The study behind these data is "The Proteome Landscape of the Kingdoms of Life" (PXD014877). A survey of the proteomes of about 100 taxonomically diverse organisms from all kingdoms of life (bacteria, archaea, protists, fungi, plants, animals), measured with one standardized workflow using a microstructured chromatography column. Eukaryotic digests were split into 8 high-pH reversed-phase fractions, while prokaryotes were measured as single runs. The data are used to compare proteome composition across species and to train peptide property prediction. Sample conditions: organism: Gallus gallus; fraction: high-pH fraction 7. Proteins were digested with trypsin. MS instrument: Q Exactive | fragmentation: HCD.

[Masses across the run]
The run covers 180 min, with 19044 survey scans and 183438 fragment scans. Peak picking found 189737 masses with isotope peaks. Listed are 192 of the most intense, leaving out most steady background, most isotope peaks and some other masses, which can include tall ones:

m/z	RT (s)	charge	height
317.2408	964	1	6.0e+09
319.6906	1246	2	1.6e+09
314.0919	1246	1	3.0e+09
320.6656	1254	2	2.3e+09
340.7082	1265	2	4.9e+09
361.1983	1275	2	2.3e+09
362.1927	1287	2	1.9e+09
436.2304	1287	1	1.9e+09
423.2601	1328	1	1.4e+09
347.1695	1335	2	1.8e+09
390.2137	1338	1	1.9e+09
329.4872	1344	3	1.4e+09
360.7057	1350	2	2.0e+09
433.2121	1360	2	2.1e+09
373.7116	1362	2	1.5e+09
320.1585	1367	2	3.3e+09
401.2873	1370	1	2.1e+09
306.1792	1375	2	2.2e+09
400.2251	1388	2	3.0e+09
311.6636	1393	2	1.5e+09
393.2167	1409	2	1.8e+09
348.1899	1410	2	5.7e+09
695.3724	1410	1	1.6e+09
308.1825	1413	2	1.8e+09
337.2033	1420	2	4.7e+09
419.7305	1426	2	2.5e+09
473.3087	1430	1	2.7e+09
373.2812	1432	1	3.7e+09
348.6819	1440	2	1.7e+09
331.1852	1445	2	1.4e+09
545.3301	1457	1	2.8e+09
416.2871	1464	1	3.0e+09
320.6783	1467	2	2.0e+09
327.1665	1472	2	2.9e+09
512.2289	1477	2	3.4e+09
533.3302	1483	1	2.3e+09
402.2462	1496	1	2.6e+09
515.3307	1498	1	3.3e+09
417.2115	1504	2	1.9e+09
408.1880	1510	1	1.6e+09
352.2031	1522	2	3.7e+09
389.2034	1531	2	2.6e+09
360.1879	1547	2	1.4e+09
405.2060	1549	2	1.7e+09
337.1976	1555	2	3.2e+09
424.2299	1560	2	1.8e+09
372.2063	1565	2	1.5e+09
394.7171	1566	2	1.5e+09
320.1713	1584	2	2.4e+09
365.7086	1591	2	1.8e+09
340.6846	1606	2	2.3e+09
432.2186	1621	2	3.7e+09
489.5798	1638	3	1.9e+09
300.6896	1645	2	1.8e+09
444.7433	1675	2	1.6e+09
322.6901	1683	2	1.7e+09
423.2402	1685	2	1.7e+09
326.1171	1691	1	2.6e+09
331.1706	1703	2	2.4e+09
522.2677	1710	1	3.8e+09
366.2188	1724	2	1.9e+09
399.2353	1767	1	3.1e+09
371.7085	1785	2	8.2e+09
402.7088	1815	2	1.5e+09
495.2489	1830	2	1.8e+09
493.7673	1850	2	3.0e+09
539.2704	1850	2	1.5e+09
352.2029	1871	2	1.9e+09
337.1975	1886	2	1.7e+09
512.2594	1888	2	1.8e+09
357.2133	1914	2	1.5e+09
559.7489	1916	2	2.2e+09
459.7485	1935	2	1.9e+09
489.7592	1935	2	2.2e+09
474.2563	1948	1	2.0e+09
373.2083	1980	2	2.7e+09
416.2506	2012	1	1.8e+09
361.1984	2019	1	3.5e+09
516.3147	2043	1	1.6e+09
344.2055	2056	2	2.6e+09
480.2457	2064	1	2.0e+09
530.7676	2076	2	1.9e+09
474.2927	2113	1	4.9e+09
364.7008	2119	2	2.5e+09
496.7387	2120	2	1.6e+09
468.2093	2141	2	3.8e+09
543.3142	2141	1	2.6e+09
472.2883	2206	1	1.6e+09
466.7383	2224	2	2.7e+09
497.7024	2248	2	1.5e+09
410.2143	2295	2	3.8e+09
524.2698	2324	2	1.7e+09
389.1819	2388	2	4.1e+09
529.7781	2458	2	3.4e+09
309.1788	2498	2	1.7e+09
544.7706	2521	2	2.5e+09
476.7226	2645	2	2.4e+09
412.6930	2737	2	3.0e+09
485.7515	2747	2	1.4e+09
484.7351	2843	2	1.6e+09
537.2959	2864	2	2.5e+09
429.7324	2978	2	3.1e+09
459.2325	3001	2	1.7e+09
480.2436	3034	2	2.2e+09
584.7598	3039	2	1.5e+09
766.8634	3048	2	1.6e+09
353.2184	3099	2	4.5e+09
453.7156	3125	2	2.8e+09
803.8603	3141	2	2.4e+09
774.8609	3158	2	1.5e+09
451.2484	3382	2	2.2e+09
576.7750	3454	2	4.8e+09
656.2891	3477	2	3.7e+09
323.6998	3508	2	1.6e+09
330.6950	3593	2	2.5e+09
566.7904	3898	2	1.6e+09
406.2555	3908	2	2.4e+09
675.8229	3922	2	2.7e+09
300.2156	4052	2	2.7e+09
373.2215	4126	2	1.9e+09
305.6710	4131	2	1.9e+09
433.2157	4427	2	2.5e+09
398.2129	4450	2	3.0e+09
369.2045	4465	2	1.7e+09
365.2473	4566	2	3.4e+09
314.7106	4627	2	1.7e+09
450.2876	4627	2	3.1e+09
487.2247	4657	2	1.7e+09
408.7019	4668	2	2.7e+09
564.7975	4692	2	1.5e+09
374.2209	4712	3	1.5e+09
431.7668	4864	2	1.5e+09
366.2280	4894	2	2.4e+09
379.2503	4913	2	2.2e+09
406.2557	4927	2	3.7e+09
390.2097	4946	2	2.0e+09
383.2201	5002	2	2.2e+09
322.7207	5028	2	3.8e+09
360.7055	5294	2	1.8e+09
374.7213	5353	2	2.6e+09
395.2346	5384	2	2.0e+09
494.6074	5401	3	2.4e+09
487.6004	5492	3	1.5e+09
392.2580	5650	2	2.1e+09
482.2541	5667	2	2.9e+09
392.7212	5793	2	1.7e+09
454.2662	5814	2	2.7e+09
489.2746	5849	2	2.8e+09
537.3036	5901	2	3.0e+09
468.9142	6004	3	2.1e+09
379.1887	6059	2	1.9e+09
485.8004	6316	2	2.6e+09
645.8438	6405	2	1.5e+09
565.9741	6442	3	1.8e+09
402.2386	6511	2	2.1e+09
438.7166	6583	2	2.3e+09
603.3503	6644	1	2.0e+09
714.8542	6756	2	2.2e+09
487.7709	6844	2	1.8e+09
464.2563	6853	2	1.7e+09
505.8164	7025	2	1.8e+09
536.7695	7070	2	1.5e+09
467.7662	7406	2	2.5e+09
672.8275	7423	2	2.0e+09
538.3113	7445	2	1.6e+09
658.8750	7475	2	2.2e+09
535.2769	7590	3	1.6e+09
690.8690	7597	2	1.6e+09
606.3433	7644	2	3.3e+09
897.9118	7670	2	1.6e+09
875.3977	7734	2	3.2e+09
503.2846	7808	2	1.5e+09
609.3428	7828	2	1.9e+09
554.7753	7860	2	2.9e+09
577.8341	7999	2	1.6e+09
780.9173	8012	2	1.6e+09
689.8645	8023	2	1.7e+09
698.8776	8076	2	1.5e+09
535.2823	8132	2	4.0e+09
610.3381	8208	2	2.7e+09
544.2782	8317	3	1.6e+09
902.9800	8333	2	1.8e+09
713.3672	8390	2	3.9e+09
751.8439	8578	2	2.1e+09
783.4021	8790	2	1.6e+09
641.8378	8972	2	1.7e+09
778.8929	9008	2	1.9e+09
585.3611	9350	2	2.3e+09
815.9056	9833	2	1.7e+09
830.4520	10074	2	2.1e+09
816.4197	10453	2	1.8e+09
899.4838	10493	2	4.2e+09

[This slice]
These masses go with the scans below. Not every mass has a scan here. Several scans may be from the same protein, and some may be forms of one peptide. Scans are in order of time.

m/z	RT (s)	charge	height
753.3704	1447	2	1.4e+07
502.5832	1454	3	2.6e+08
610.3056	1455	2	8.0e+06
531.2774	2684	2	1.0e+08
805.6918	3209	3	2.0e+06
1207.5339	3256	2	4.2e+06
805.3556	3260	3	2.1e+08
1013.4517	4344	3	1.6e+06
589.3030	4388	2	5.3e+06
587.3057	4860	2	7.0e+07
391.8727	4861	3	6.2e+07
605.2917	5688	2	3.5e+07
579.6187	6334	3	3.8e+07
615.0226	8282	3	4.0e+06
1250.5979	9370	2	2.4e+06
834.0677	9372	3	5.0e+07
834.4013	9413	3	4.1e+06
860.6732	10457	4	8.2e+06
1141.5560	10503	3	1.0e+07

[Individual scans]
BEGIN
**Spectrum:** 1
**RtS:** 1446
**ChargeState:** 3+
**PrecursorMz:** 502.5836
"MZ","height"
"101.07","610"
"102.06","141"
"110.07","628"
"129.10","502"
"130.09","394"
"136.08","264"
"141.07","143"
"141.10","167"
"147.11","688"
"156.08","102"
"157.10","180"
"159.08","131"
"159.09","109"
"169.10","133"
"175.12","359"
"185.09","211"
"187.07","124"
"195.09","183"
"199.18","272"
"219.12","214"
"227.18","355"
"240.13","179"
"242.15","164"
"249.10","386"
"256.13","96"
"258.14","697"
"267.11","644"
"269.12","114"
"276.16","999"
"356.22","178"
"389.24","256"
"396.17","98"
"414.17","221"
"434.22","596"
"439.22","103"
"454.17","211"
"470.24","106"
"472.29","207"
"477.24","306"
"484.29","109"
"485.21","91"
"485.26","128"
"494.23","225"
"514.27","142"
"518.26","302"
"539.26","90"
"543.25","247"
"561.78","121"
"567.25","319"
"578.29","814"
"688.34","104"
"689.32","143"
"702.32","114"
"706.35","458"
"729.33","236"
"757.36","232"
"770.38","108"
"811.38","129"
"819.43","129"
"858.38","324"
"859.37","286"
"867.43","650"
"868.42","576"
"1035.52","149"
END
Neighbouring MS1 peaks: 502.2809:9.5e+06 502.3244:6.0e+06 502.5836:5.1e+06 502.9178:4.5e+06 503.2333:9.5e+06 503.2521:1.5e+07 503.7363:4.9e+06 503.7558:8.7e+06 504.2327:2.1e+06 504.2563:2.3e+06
Putative IDs:
1. ASQPSPAPAEQHGTK - fairly confident, 90%
Protein: Long-chain specific acyl-CoA dehydrogenase, mitochondrial (RCJMB04_19o8, Q5ZJ93)
Peaks accounted for: {"147.11": "y1 +K", "770.38": "y7", "867.43": "y8 +P", "434.22": "y8^2", "1035.52": "y10 +PA", "518.26": "y10^2", "561.78": "y11^2 +S", "159.08": "b2 +AS", "129.10": "y1-H2O", "130.09": "y1-NH3", "141.07": "b2-H2O", "269.12": "b3-H2O", "240.13": "int APA", "256.13": "int SPA", "101.07": "imm. Q", "102.06": "imm. E", "110.07": "imm. H"}

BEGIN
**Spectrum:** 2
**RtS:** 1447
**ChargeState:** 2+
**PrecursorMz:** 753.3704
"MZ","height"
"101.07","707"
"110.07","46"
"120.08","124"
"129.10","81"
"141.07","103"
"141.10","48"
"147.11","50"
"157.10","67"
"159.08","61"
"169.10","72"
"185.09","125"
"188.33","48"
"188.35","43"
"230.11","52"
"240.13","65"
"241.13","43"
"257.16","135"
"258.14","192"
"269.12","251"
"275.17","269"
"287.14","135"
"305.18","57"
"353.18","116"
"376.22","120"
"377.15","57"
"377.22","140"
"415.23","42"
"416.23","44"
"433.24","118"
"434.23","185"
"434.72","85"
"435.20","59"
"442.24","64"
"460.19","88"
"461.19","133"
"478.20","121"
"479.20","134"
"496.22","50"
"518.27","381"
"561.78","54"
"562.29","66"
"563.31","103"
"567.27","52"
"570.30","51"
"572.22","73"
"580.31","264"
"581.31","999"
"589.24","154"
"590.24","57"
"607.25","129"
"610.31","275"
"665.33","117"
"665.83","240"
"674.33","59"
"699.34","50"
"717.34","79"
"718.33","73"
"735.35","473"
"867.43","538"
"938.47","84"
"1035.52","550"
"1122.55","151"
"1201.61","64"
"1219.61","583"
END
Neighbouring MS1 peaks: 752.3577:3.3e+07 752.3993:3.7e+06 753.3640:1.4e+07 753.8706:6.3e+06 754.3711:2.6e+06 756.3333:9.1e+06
Same neutral mass as scan 1, at another charge and at about the same time. The peaks in common include that scan's b2, y1, y8, y10, y10^2 and y11^2.
Putative IDs:
1. ASQPSPAPAEQHGTK - confident, 99%
Protein: Long-chain specific acyl-CoA dehydrogenase, mitochondrial (RCJMB04_19o8, Q5ZJ93)
Peaks accounted for: {"147.11": "y1 +K", "305.18": "y3 +GT", "442.24": "y4 +H", "570.30": "y5 +Q", "699.34": "y6 +E", "867.43": "y8 +PA", "938.47": "y9 +A", "1035.52": "y10 +P", "518.27": "y10^2", "1122.55": "y11 +S", "561.78": "y11^2", "1219.61": "y12 +P", "610.31": "y12^2", "159.08": "b2 +AS", "287.14": "b3 +Q", "129.10": "y1-H2O", "665.33": "y13-H2O^2", "665.83": "y13-NH3^2", "141.07": "b2-H2O", "269.12": "b3-H2O", "240.13": "int APA", "353.18": "int PSPA", "101.07": "imm. Q", "110.07": "imm. H"}

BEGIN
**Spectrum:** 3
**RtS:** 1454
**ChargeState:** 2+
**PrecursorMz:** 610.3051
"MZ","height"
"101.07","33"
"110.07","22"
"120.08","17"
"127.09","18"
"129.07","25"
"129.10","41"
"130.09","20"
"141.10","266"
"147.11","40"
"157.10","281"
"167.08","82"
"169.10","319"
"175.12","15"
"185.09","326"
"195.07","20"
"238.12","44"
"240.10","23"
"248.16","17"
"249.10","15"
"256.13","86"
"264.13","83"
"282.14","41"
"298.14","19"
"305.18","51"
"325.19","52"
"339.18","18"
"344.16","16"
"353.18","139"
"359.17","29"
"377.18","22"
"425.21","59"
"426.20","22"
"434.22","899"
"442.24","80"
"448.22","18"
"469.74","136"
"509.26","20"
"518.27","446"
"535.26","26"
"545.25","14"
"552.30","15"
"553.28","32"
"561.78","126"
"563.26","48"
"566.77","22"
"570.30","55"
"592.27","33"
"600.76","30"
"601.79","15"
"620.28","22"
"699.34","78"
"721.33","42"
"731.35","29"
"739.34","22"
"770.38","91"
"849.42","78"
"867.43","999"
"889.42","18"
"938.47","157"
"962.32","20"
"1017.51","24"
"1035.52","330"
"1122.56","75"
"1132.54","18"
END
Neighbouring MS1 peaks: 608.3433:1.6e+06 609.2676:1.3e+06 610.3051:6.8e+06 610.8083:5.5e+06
Against scan 2, this peptide measures about 286.13 Da lighter. The peaks in common include scan 2's y5, y6, y8, y9, y10, y10^2, y11 and y11^2.
Putative IDs:
1. PSPAPAEQHGTK - confident, 99%
Protein: Long-chain specific acyl-CoA dehydrogenase, mitochondrial (RCJMB04_19o8, Q5ZJ93)
Peaks accounted for: {"147.11": "y1 +K", "248.16": "y2 +T", "305.18": "y3 +G", "442.24": "y4 +H", "570.30": "y5 +Q", "699.34": "y6 +E", "770.38": "y7 +A", "867.43": "y8 +P", "434.22": "y8^2", "938.47": "y9 +A", "469.74": "y9^2", "1035.52": "y10 +P", "518.27": "y10^2", "1122.56": "y11 +S", "561.78": "y11^2", "185.09": "b2 +PS", "282.14": "b3 +P", "353.18": "b4 +A", "129.10": "y1-H2O", "130.09": "y1-NH3", "425.21": "y4-NH3", "553.28": "y5-NH3", "377.18": "y7-NH3^2", "849.42": "y8-H2O", "1017.51": "y10-H2O", "509.26": "y10-H2O^2", "167.08": "b2-H2O", "264.13": "b3-H2O", "157.10": "a2", "325.19": "a4", "601.79": "precursor-NH3^2", "141.10": "int PA-CO", "169.10": "int PA", "238.12": "int SPA-H2O", "256.13": "int SPA", "298.14": "int PAE", "426.20": "int PAEQ", "563.26": "int PAEQH", "620.28": "int PAEQHG", "101.07": "imm. Q", "110.07": "imm. H"}

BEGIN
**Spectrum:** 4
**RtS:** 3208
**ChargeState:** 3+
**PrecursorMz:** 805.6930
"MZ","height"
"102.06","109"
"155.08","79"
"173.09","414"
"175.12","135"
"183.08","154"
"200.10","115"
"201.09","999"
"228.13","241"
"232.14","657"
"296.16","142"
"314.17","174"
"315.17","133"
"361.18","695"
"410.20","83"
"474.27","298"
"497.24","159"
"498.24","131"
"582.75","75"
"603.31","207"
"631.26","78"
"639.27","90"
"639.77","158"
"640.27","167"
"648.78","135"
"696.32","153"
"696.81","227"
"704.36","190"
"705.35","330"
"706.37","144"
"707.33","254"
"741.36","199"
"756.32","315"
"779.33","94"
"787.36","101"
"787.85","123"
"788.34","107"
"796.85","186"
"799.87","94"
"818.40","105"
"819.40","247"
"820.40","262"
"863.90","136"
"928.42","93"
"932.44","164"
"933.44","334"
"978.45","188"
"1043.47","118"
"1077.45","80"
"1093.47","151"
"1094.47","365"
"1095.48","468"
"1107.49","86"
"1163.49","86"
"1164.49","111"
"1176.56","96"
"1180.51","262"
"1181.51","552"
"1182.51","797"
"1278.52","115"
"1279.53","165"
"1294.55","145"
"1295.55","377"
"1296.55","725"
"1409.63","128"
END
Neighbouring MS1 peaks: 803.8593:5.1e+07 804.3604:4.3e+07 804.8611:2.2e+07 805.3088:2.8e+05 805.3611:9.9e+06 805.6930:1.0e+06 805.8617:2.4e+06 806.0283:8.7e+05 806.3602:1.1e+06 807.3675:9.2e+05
Putative IDs:
1. AEEETQQDQTYRDDSDAATLK selected as M+1 - leaning, 75%
Protein: Alpha-adducin (ADD1, A0A8V0YW97), if the peptide is right
Peaks accounted for: {"820.40": "y8", "799.87": "y14^2", "863.90": "y15^2 +Q", "978.45": "y17^2 +TQ", "1107.49": "y19^2 +EE", "201.09": "b2 +AE", "1163.49": "y20-NH3^2", "183.08": "b2-H2O", "173.09": "a2", "102.06": "imm. E"}

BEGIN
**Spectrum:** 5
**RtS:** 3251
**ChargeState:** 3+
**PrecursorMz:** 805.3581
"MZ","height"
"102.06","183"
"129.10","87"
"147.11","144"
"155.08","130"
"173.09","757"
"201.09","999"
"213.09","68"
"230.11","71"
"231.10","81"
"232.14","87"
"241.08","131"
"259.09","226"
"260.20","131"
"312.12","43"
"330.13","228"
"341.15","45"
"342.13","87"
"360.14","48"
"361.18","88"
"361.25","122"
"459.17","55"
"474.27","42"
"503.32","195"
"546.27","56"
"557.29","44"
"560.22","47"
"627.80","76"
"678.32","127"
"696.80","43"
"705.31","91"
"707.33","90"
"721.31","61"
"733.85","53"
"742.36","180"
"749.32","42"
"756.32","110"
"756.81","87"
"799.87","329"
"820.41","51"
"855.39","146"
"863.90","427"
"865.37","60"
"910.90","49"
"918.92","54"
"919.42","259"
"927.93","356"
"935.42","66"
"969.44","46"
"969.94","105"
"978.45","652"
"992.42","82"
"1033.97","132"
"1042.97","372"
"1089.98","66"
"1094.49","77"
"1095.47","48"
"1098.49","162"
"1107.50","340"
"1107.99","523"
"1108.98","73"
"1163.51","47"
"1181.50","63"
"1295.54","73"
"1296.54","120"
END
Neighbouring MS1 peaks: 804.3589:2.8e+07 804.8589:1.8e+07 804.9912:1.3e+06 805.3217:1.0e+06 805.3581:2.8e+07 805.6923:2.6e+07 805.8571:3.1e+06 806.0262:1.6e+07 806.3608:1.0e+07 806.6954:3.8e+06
Putative IDs:
1. AEEETQQDQTYRDDSDAATLK - confident, 99%
Protein: Alpha-adducin (ADD1, A0A8V0YW97)
Peaks accounted for: {"147.11": "y1 +K", "260.20": "y2 +L", "361.25": "y3 +T", "503.32": "y5 +AA", "820.41": "y8 +DSD", "546.27": "y10^2 +RD", "627.80": "y11^2 +Y", "678.32": "y12^2 +T", "742.36": "y13^2 +Q", "799.87": "y14^2 +D", "863.90": "y15^2 +Q", "927.93": "y16^2 +Q", "978.45": "y17^2 +T", "1042.97": "y18^2 +E", "1107.50": "y19^2 +E", "201.09": "b2 +AE", "330.13": "b3 +E", "459.17": "b4 +E", "560.22": "b5 +T", "129.10": "y1-H2O", "733.85": "y13-NH3^2", "855.39": "y15-NH3^2", "918.92": "y16-H2O^2", "919.42": "y16-NH3^2", "969.44": "y17-H2O^2", "969.94": "y17-NH3^2", "1033.97": "y18-H2O^2", "1098.49": "y19-H2O^2", "1163.51": "y20-NH3^2", "312.12": "b3-H2O", "173.09": "a2", "213.09": "int ET-H2O", "230.11": "int TQ", "231.10": "int ET", "241.08": "int EE-H2O", "259.09": "int EE", "342.13": "int EET-H2O", "360.14": "int EET", "102.06": "imm. E", "1107.99": "y19^2 13C"}

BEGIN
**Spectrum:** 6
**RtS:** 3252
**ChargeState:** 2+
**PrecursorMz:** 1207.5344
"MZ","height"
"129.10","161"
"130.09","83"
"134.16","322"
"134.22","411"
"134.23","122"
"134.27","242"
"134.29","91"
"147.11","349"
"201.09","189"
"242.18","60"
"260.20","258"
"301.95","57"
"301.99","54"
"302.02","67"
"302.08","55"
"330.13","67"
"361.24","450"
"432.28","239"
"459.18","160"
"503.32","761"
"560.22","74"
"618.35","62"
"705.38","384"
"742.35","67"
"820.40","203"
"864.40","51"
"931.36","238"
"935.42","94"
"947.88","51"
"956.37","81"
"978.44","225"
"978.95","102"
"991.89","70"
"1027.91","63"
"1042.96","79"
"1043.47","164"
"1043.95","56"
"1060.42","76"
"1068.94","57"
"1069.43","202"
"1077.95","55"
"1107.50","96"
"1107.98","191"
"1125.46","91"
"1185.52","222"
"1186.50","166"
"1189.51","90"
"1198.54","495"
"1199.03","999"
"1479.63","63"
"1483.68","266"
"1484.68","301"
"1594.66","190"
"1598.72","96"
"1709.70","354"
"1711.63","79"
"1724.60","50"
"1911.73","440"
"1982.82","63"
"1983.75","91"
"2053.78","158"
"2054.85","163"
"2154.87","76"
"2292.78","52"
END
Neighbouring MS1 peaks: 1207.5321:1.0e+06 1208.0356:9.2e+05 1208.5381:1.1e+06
The same neutral mass as scan 5, at another charge and at about the same time. The peaks in common include that scan's y2, y3, y5, y8, y13^2, y17^2, y18^2 and y19^2.
Putative IDs:
1. AEEETQQDQTYRDDSDAATLK - confident, 99%
Protein: Alpha-adducin (ADD1, A0A8V0YW97)
Peaks accounted for: {"147.11": "y1 +K", "260.20": "y2 +L", "361.24": "y3 +T", "432.28": "y4 +A", "503.32": "y5 +A", "618.35": "y6 +D", "705.38": "y7 +S", "820.40": "y8 +D", "935.42": "y9 +D", "1483.68": "y13", "742.35": "y13^2", "1598.72": "y14 +D", "978.44": "y17^2 +TQQ", "1042.96": "y18^2 +E", "1107.50": "y19^2 +E", "201.09": "b2 +AE", "330.13": "b3 +E", "459.18": "b4 +E", "560.22": "b5 +T", "931.36": "b8 +QQD", "1479.63": "b12", "1594.66": "b13 +D", "1709.70": "b14 +D", "1911.73": "b16 +SD", "956.37": "b16^2", "1982.82": "b17 +A", "991.89": "b17^2", "2053.78": "b18 +A", "2154.87": "b19 +T", "1077.95": "b19^2", "129.10": "y1-H2O", "130.09": "y1-NH3", "242.18": "y2-H2O", "1068.94": "b19-H2O^2", "1069.43": "b19-NH3^2", "1125.46": "b20-H2O^2", "1198.54": "precursor-H2O^2", "1199.03": "precursor-NH3^2", "1484.68": "y13 13C"}

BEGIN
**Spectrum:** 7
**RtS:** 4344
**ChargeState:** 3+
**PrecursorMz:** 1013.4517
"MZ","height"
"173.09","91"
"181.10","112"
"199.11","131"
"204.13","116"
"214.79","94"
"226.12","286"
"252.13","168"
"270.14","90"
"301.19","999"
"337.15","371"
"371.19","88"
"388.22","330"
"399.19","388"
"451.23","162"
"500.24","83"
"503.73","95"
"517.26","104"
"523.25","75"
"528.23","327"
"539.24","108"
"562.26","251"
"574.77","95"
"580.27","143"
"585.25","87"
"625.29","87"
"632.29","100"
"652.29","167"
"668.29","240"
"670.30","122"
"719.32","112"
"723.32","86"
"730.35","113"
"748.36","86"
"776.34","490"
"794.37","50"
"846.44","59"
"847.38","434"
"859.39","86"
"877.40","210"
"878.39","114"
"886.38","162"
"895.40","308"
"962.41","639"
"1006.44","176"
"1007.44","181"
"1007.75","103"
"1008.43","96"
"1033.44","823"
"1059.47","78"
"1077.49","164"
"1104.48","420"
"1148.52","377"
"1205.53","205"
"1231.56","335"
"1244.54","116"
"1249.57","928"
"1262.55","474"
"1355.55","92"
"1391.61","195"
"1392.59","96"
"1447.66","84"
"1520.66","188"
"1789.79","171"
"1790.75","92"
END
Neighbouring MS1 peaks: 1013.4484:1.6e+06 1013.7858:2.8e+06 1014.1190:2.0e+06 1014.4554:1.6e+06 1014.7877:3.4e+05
Putative IDs:
1. EPQPQPAEEAATPTAEEGTAADAGSDESPGK - confident, 99%
Protein: Alpha-adducin (ADD1, A0A8V0YW97)
Peaks accounted for: {"204.13": "y2 +GK", "301.19": "y3 +P", "388.22": "y4 +S", "517.26": "y5 +E", "632.29": "y6 +D", "719.32": "y7 +S", "776.34": "y8 +G", "847.38": "y9 +A", "962.41": "y10 +D", "1033.44": "y11 +A", "1104.48": "y12 +A", "1205.53": "y13 +T", "1262.55": "y14 +G", "1391.61": "y15 +E", "1520.66": "y16 +E", "1789.79": "y19 +PTA", "895.40": "y19^2", "580.27": "b5", "748.36": "b7 +PA", "877.40": "b8 +E", "1006.44": "b9 +E", "1077.49": "b10 +A", "1148.52": "b11 +A", "1249.57": "b12 +T", "1447.66": "b14 +PT", "371.19": "y4-NH3", "500.24": "y5-NH3", "1244.54": "y14-H2O", "886.38": "y19-H2O^2", "1008.43": "y22-NH3^2", "337.15": "b3-H2O", "562.26": "b5-H2O", "730.35": "b7-H2O", "859.39": "b8-H2O", "1059.47": "b10-H2O", "1231.56": "b12-H2O", "199.11": "a2", "1007.44": "precursor-H2O^3", "173.09": "int AT", "226.12": "int PQ", "252.13": "int ATP-H2O", "270.14": "int ATP", "399.19": "int PTAE", "451.23": "int PQPQ", "523.25": "int PQPAE", "528.23": "int PTAEE", "585.25": "int PTAEEG", "652.29": "int PQPAEE"}

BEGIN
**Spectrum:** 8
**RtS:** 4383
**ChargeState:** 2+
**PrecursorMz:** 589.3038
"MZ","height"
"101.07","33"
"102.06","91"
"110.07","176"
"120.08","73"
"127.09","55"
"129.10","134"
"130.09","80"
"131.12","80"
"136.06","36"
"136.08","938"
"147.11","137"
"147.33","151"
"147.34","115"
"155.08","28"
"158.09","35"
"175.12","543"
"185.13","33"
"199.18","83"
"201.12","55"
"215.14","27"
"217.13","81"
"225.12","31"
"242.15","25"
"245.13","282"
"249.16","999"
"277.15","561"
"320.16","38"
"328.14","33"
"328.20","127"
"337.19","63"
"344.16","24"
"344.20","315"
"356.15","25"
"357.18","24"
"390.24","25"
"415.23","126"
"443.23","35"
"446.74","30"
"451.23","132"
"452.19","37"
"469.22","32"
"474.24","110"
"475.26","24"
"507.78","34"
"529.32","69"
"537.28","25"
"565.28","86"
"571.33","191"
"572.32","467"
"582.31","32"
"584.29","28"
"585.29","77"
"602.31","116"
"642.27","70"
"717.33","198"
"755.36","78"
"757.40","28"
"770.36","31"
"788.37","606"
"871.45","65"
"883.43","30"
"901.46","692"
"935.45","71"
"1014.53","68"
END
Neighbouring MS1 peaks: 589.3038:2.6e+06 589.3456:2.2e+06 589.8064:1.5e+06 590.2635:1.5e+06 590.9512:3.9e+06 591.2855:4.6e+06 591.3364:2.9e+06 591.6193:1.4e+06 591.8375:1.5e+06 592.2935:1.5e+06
Putative IDs:
1. YLIADQHW[Trp->Kynurenin]K - fairly confident, 90%
Protein: Lysosomal Pro-X carboxypeptidase (PRCP, A0A1D5PVG8)
Peaks accounted for: {"147.11": "y1 +K", "337.19": "y2 +W[Trp->Kynurenin]", "474.24": "y3 +H", "602.31": "y4 +Q", "717.33": "y5 +D", "788.37": "y6 +A", "901.46": "y7 +I", "451.23": "y7^2", "1014.53": "y8 +L", "507.78": "y8^2", "277.15": "b2 +YL", "390.24": "b3 +I", "129.10": "y1-H2O", "130.09": "y1-NH3", "320.16": "y2-NH3", "584.29": "y4-H2O", "585.29": "y4-NH3", "770.36": "y6-H2O", "883.43": "y7-H2O", "249.16": "a2", "185.13": "int IA", "328.14": "int HW[Trp->Kynurenin]", "452.19": "int ADQH", "101.07": "imm. Q", "110.07": "imm. H", "136.08": "imm. Y"}

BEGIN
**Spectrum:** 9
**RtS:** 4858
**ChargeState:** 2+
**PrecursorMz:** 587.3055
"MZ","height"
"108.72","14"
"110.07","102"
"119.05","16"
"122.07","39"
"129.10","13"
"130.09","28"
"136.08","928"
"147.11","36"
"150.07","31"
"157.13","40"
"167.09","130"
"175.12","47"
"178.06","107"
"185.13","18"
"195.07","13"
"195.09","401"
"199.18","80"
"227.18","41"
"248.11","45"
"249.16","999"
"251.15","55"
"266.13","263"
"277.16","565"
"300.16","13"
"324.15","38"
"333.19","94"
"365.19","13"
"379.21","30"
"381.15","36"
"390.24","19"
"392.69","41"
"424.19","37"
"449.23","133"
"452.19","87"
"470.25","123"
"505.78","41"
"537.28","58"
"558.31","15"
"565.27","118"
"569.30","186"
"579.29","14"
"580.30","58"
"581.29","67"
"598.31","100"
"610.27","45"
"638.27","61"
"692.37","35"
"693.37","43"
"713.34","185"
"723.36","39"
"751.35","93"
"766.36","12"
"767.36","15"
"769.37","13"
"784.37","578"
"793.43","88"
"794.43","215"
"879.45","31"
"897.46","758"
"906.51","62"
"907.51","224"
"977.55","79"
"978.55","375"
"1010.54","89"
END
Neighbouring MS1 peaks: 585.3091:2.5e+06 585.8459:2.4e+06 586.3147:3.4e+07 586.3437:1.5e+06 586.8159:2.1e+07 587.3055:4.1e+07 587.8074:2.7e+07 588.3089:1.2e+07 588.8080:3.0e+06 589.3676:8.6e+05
Compared with scan 8, this peptide measures about 4.00 Da lighter. Shared peaks include that scan's b2, b3 and y1. Shifted by that mass: scan 8's y2 to 333.19, y3 to 470.25, y4 to 598.31, y5 to 713.34, y6 to 784.37.
Putative IDs:
1. YLIADQHWK - confident, 99%
Protein: Lysosomal Pro-X carboxypeptidase (PRCP, A0A1D5PVG8)
Peaks accounted for: {"147.11": "y1 +K", "333.19": "y2 +W", "470.25": "y3 +H", "598.31": "y4 +Q", "713.34": "y5 +D", "784.37": "y6 +A", "392.69": "y6^2", "897.46": "y7 +I", "449.23": "y7^2", "1010.54": "y8 +L", "505.78": "y8^2", "277.16": "b2 +YL", "390.24": "b3 +I", "129.10": "y1-H2O", "130.09": "y1-NH3", "580.30": "y4-H2O", "581.29": "y4-NH3", "766.36": "y6-H2O", "879.45": "y7-H2O", "249.16": "a2", "157.13": "int IA-CO", "185.13": "int IA", "199.18": "int LI-CO", "227.18": "int LI", "266.13": "int QH", "300.16": "int IAD", "324.15": "int HW", "381.15": "int DQH", "452.19": "int ADQH", "110.07": "imm. H", "136.08": "imm. Y"}

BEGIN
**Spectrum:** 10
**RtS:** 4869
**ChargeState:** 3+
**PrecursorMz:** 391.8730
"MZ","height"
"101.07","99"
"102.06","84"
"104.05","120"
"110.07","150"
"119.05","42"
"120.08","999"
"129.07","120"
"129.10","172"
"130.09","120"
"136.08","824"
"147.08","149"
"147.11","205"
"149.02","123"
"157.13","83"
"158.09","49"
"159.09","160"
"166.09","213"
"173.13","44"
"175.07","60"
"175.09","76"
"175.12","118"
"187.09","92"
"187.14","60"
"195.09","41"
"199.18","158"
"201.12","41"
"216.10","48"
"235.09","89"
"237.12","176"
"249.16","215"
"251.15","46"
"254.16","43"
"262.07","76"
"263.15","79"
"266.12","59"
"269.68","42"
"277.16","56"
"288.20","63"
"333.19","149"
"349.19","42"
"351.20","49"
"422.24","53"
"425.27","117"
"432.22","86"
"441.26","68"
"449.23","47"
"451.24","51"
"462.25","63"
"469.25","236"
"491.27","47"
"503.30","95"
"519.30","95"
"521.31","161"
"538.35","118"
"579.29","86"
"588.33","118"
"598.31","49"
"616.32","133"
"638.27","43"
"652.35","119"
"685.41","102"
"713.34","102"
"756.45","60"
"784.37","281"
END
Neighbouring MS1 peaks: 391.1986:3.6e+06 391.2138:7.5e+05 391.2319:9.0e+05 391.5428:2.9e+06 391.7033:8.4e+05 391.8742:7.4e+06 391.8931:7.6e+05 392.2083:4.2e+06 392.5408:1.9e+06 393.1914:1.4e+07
Same neutral mass as scan 9, in a different charge state and at about the same time. The peaks in common include scan 9's b2, y1, y2, y4, y5, y6 and y7^2.
Putative IDs:
1. YLIADQHWK - confident, 99%
Protein: Lysosomal Pro-X carboxypeptidase (PRCP, A0A1D5PVG8)
Peaks accounted for: {"147.11": "y1 +K", "333.19": "y2 +W", "598.31": "y4 +QH", "713.34": "y5 +D", "784.37": "y6 +A", "449.23": "y7^2 +I", "277.16": "b2 +YL", "129.10": "y1-H2O", "130.09": "y1-NH3", "249.16": "a2", "101.07": "imm. Q", "110.07": "imm. H", "136.08": "imm. Y", "159.09": "imm. W"}

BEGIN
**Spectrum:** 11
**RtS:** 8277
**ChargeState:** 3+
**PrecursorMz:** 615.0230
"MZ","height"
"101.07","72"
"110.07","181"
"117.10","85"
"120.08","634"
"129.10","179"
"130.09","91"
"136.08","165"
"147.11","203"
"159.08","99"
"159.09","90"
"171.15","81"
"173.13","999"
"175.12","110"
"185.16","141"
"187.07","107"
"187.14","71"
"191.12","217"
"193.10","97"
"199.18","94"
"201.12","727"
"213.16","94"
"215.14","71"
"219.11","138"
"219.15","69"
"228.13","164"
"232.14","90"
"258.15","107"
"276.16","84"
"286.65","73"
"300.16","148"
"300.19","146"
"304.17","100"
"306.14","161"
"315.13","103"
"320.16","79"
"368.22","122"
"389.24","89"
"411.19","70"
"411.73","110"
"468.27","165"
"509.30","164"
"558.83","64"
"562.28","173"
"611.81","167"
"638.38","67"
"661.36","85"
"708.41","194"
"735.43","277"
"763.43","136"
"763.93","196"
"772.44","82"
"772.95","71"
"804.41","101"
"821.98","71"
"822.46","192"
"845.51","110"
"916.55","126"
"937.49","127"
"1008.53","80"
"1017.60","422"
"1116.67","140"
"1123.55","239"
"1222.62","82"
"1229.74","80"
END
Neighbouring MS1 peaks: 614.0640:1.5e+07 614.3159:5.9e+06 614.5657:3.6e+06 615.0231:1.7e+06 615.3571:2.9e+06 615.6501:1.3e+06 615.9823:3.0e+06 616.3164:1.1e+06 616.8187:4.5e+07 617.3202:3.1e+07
Putative IDs:
1. SLVQGELVTASK[Carbamidomethyl]AIIEK - leaning, 70%
Protein: Alpha-adducin (ADD1, A0A8V0YW97), if the peptide is right
Peaks accounted for: {"147.11": "y1 +K", "276.16": "y2 +E", "389.24": "y3 +I", "845.51": "y7", "916.55": "y8 +A", "1017.60": "y9 +T", "509.30": "y9^2", "1116.67": "y10 +V", "558.83": "y10^2", "1229.74": "y11 +L", "708.41": "y13^2 +GE", "772.44": "y14^2 +Q", "821.98": "y15^2 +V", "201.12": "b2 +SL", "300.19": "b3 +V", "129.10": "y1-H2O", "130.09": "y1-NH3", "258.15": "y2-H2O", "763.43": "y14-H2O^2", "763.93": "y14-NH3^2", "173.13": "a2", "159.08": "int AS", "185.16": "int LV-CO", "187.07": "int GE", "213.16": "int LV", "228.13": "int VQ", "300.16": "int GEL", "315.13": "int QGE", "101.07": "imm. Q"}

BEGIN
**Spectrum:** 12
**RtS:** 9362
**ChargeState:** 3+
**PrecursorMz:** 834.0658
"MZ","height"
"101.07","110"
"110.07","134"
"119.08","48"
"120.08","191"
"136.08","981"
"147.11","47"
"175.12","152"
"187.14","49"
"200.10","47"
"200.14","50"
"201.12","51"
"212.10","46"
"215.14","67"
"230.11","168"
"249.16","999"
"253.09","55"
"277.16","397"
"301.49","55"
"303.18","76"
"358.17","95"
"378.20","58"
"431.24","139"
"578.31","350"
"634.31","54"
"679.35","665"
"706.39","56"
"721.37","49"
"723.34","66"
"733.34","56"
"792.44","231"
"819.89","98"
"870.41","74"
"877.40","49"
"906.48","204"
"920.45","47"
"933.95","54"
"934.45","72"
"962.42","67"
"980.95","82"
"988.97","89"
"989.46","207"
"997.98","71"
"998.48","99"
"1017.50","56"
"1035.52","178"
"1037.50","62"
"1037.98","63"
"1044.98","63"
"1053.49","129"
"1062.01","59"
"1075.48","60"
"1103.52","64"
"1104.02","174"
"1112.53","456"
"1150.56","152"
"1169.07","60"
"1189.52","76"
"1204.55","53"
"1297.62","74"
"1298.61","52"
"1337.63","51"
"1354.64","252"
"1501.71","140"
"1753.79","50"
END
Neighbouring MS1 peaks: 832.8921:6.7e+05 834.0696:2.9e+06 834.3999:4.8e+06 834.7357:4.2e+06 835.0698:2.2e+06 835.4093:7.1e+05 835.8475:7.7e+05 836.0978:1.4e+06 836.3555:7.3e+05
Putative IDs:
1. YLTQQIDHFGFDENLTFQQR - confident, 99%
Protein: Lysosomal Pro-X carboxypeptidase (PRCP, A0A1D5PVG8)
Peaks accounted for: {"175.12": "y1 +R", "303.18": "y2 +Q", "431.24": "y3 +Q", "578.31": "y4 +F", "679.35": "y5 +T", "792.44": "y6 +L", "906.48": "y7 +N", "1035.52": "y8 +E", "1150.56": "y9 +D", "1297.62": "y10 +F", "1354.64": "y11 +G", "1501.71": "y12 +F", "819.89": "y13^2 +H", "1753.79": "y14 +D", "877.40": "y14^2", "933.95": "y15^2 +I", "1062.01": "y17^2 +QQ", "1112.53": "y18^2 +T", "1169.07": "y19^2 +L", "277.16": "b2 +YL", "378.20": "b3 +T", "733.34": "b12^2", "1337.63": "y11-NH3", "988.97": "y16-H2O^2", "989.46": "y16-NH3^2", "1053.49": "y17-NH3^2", "1103.52": "y18-H2O^2", "1104.02": "y18-NH3^2", "249.16": "a2", "187.14": "int LT-CO", "212.10": "int TQ-H2O", "215.14": "int LT", "230.11": "int TQ", "253.09": "int DH", "358.17": "int TQQ", "101.07": "imm. Q", "110.07": "imm. H", "120.08": "imm. F", "136.08": "imm. Y", "934.45": "y15^2 13C"}

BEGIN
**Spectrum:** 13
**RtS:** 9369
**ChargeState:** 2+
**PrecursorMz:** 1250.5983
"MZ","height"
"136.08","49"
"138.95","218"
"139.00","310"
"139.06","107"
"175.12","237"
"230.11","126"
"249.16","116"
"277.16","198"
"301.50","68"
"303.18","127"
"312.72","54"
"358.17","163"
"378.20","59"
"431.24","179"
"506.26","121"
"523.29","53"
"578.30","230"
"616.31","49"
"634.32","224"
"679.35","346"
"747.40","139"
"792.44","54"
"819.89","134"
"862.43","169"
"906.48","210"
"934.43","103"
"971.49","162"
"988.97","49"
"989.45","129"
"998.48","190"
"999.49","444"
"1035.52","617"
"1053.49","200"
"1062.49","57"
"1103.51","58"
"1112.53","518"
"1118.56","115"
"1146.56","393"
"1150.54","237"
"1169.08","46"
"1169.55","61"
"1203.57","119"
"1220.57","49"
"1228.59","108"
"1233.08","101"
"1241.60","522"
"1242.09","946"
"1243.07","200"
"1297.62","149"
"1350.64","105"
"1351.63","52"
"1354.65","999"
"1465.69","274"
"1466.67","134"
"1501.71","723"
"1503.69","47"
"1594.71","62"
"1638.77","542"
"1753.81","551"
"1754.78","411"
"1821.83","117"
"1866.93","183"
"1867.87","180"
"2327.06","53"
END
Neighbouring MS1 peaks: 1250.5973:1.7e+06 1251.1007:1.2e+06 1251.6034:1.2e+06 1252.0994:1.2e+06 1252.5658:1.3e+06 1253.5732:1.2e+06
Same neutral mass as scan 12, at another charge and at about the same time. Recurring here: that scan's y9, y10, y11, y12, y13^2, y14, y18^2 and y19^2.
Putative IDs:
1. YLTQQIDHFGFDENLTFQQR - confident, 99%
Protein: Lysosomal Pro-X carboxypeptidase (PRCP, A0A1D5PVG8)
Peaks accounted for: {"175.12": "y1 +R", "303.18": "y2 +Q", "431.24": "y3 +Q", "578.30": "y4 +F", "679.35": "y5 +T", "792.44": "y6 +L", "906.48": "y7 +N", "1035.52": "y8 +E", "1150.54": "y9 +D", "1297.62": "y10 +F", "1354.65": "y11 +G", "1501.71": "y12 +F", "1638.77": "y13 +H", "819.89": "y13^2", "1753.81": "y14 +D", "1112.53": "y18^2", "1169.08": "y19^2 +L", "277.16": "b2 +YL", "378.20": "b3 +T", "506.26": "b4 +Q", "634.32": "b5 +Q", "747.40": "b6 +I", "862.43": "b7 +D", "999.49": "b8 +H", "1146.56": "b9 +F", "1203.57": "b10 +G", "1350.64": "b11 +F", "1465.69": "b12 +D", "1594.71": "b13 +E", "1821.83": "b15 +NL", "988.97": "y16-H2O^2", "989.45": "y16-NH3^2", "1053.49": "y17-NH3^2", "1103.51": "y18-H2O^2", "616.31": "b5-H2O", "249.16": "a2", "1118.56": "a9", "1241.60": "precursor-H2O^2", "1242.09": "precursor-NH3^2", "230.11": "int TQ", "358.17": "int TQQ", "136.08": "imm. Y"}

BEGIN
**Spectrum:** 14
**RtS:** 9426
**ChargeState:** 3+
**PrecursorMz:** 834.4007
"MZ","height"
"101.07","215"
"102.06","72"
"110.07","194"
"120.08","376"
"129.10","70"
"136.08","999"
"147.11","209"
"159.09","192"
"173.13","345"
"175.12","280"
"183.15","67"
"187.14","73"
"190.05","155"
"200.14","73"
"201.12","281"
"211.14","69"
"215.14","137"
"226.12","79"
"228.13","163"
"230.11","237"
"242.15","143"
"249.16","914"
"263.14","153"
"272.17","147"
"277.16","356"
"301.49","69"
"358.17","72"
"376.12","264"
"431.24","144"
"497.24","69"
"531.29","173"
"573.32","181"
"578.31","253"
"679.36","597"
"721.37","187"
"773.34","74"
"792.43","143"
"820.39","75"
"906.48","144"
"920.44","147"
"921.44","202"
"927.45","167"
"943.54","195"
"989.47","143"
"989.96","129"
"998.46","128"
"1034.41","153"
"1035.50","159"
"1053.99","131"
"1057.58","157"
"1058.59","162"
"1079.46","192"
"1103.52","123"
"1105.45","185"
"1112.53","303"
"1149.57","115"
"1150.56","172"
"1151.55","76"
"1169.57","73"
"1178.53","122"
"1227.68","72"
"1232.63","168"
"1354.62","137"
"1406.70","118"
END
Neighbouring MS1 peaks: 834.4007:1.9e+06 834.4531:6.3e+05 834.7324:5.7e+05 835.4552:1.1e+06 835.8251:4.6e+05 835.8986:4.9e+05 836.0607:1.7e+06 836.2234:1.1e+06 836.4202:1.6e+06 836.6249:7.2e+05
Putative IDs:
1. YLTQQIDHFGFDENLTFQQR selected as M+1 - fairly confident, 90%
Protein: Lysosomal Pro-X carboxypeptidase (PRCP, A0A1D5PVG8)
Peaks accounted for: {"175.12": "y1 +R", "431.24": "y3 +QQ", "578.31": "y4 +F", "679.36": "y5 +T", "792.43": "y6 +L", "906.48": "y7 +N", "1150.56": "y9 +DE", "1354.62": "y11 +GF", "1112.53": "y18^2", "277.16": "b2 +YL", "1035.50": "b17^2", "989.47": "y16-NH3^2", "1103.52": "y18-H2O^2", "249.16": "a2", "187.14": "int LT-CO", "200.14": "int NL-CO", "215.14": "int LT", "228.13": "int NL", "230.11": "int TQ", "242.15": "int QI", "358.17": "int TQQ", "101.07": "imm. Q", "102.06": "imm. E", "110.07": "imm. H", "120.08": "imm. F", "136.08": "imm. Y"}

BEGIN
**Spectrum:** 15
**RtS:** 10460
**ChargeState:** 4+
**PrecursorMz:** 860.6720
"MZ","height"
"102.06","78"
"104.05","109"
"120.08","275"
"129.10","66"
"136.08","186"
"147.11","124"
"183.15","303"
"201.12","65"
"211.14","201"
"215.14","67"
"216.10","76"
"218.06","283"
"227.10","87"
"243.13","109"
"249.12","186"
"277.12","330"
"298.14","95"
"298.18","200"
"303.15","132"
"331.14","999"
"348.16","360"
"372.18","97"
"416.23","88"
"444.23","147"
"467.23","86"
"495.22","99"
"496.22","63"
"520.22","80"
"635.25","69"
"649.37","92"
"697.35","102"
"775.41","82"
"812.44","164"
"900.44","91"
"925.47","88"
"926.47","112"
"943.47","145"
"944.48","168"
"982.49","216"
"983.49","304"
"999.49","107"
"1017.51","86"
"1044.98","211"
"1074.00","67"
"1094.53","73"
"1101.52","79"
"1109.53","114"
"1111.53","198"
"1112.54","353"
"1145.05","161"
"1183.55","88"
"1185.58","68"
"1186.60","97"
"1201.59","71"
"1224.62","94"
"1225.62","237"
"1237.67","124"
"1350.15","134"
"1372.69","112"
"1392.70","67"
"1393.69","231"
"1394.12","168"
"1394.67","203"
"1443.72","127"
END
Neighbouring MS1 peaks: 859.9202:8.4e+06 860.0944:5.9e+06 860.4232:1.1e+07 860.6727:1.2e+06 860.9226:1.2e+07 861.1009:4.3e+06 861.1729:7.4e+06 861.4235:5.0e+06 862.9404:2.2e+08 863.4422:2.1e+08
Putative IDs:
1. C[Carbamidomethyl]GLLPISPEALSLGEVAYHDYHGILVDDEEK - fairly confident, 90%
Protein: Alpha-adducin (ADD1, A0A8V0YW97)
Peaks accounted for: {"147.11": "y1 +K", "520.22": "y4 +DEE", "1017.51": "y9", "1044.98": "y18^2", "1101.52": "y19^2 +L", "1145.05": "y20^2 +S", "1201.59": "y21^2 +L", "1350.15": "y24^2 +PEA", "999.49": "y27^3 +PIS", "218.06": "b2 +C[Carbamidomethyl]G", "331.14": "b3 +L", "444.23": "b4 +L", "129.10": "y1-H2O", "303.15": "a3", "416.23": "a4", "298.14": "int PEA", "298.18": "int PIS", "102.06": "imm. E", "136.08": "imm. Y"}
Probably mixed in: FEAFIEGPFEEYLK (2+), giving b2 277.12, b3 348.16, b4 495.22, y7 925.47, y8 982.49, y9 1111.53, y10 1224.62

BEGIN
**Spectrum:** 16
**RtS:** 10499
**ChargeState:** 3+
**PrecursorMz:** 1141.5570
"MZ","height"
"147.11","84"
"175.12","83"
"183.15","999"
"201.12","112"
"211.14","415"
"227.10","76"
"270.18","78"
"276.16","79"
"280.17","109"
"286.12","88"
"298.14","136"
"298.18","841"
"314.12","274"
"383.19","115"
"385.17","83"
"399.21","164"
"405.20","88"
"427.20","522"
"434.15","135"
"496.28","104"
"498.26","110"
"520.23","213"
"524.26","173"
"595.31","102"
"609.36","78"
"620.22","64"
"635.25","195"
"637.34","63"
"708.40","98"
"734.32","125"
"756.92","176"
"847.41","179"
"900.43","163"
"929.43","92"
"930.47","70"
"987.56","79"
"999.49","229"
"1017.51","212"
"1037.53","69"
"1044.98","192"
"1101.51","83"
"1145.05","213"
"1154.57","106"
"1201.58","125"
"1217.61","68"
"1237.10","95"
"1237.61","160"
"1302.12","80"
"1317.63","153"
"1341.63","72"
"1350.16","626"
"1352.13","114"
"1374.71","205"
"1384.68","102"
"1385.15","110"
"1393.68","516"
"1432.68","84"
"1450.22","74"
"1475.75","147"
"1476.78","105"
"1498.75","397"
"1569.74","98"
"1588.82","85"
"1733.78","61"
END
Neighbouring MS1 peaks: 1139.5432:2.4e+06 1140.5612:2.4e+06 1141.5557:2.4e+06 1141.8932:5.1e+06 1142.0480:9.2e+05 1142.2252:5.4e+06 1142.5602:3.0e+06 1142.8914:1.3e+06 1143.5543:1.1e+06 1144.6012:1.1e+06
Relative to scan 15, this peptide measures about 17.01 Da lighter. Recurring here: that scan's y1, y4, y9, y18^2, y19^2, y20^2, y21^2 and y24^2.
Putative IDs:
1. C[Pyro-carbamidomethyl]GLLPISPEALSLGEVAYHDYHGILVDDEEK - leaning, 70%
Protein: Alpha-adducin (ADD1, A0A8V0YW97), if the peptide is right
Peaks accounted for: {"147.11": "y1 +K", "276.16": "y2 +E", "405.20": "y3 +E", "520.23": "y4 +D", "635.25": "y5 +D", "734.32": "y6 +V", "847.41": "y7 +L", "1017.51": "y9 +GI", "1154.57": "y10 +H", "1317.63": "y11 +Y", "1432.68": "y12 +D", "1569.74": "y13 +H", "1044.98": "y18^2", "1101.51": "y19^2 +L", "1145.05": "y20^2 +S", "1201.58": "y21^2 +L", "1237.10": "y22^2 +A", "1350.16": "y24^2 +PE", "1393.68": "y25^2 +S", "1450.22": "y26^2 +I", "1498.75": "y27^2 +P", "314.12": "b3 +C[Pyro-carbamidomethyl]GL", "427.20": "b4 +L", "524.26": "b5 +P", "637.34": "b6 +I", "999.49": "y9-H2O", "1341.63": "y24-NH3^2", "1384.68": "y25-H2O^2", "1385.15": "y25-NH3^2", "286.12": "a3", "399.21": "a4", "183.15": "int LP-CO", "201.12": "int IS", "211.14": "int LP", "227.10": "int PE", "280.17": "int PIS-H2O", "298.14": "int PEA", "298.18": "int PIS", "385.17": "int SPEA", "498.26": "int PEALS", "595.31": "int PISPEA", "1237.61": "y22^2 13C"}

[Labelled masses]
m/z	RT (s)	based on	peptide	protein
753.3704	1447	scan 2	ASQPSPAPAEQHGTK	Long-chain specific acyl-CoA dehydrogenase, mitochondrial (Q5ZJ93)
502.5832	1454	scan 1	ASQPSPAPAEQHGTK	Long-chain specific acyl-CoA dehydrogenase, mitochondrial (Q5ZJ93)
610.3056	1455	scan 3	PSPAPAEQHGTK	Long-chain specific acyl-CoA dehydrogenase, mitochondrial (Q5ZJ93)
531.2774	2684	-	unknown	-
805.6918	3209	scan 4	AEEETQQDQTYRDDSDAATLK selected as M+1 (uncertain)	ADD1, if the peptide is right
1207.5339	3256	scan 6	AEEETQQDQTYRDDSDAATLK	ADD1
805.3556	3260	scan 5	AEEETQQDQTYRDDSDAATLK	ADD1
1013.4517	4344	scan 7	EPQPQPAEEAATPTAEEGTAADAGSDESPGK	ADD1
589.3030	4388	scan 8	YLIADQHW[Trp->Kynurenin]K	PRCP
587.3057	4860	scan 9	YLIADQHWK	PRCP
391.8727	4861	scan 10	YLIADQHWK	PRCP
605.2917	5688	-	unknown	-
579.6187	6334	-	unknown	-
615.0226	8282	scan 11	SLVQGELVTASK[Carbamidomethyl]AIIEK (uncertain)	ADD1, if the peptide is right
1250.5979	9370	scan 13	YLTQQIDHFGFDENLTFQQR	PRCP
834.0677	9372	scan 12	YLTQQIDHFGFDENLTFQQR	PRCP
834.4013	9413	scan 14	YLTQQIDHFGFDENLTFQQR selected as M+1	PRCP
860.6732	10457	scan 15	C[Carbamidomethyl]GLLPISPEALSLGEVAYHDYHGILVDDEEK	ADD1
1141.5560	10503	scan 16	C[Pyro-carbamidomethyl]GLLPISPEALSLGEVAYHDYHGILVDDEEK (uncertain)	ADD1, if the peptide is right

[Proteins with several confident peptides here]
- Scans 1, 2 and 3: 2 peptides of Long-chain specific acyl-CoA dehydrogenase, mitochondrial (RCJMB04_19o8, Q5ZJ93). These scans cover residues 21-35 of its 431 residues.
- Scans 5, 6, 7 and 15: 3 peptides of Alpha-adducin (ADD1, A0A8V0YW97). These scans cover residues 253-283, 678-698 and 743-773 of its 797 residues. Scans 4, 11 and 16 may belong here too.
- Scans 8, 9, 10, 12, 13 and 14: 2 peptides of Lysosomal Pro-X carboxypeptidase (PRCP, A0A1D5PVG8). These scans cover residues 42-70 of its 483 residues.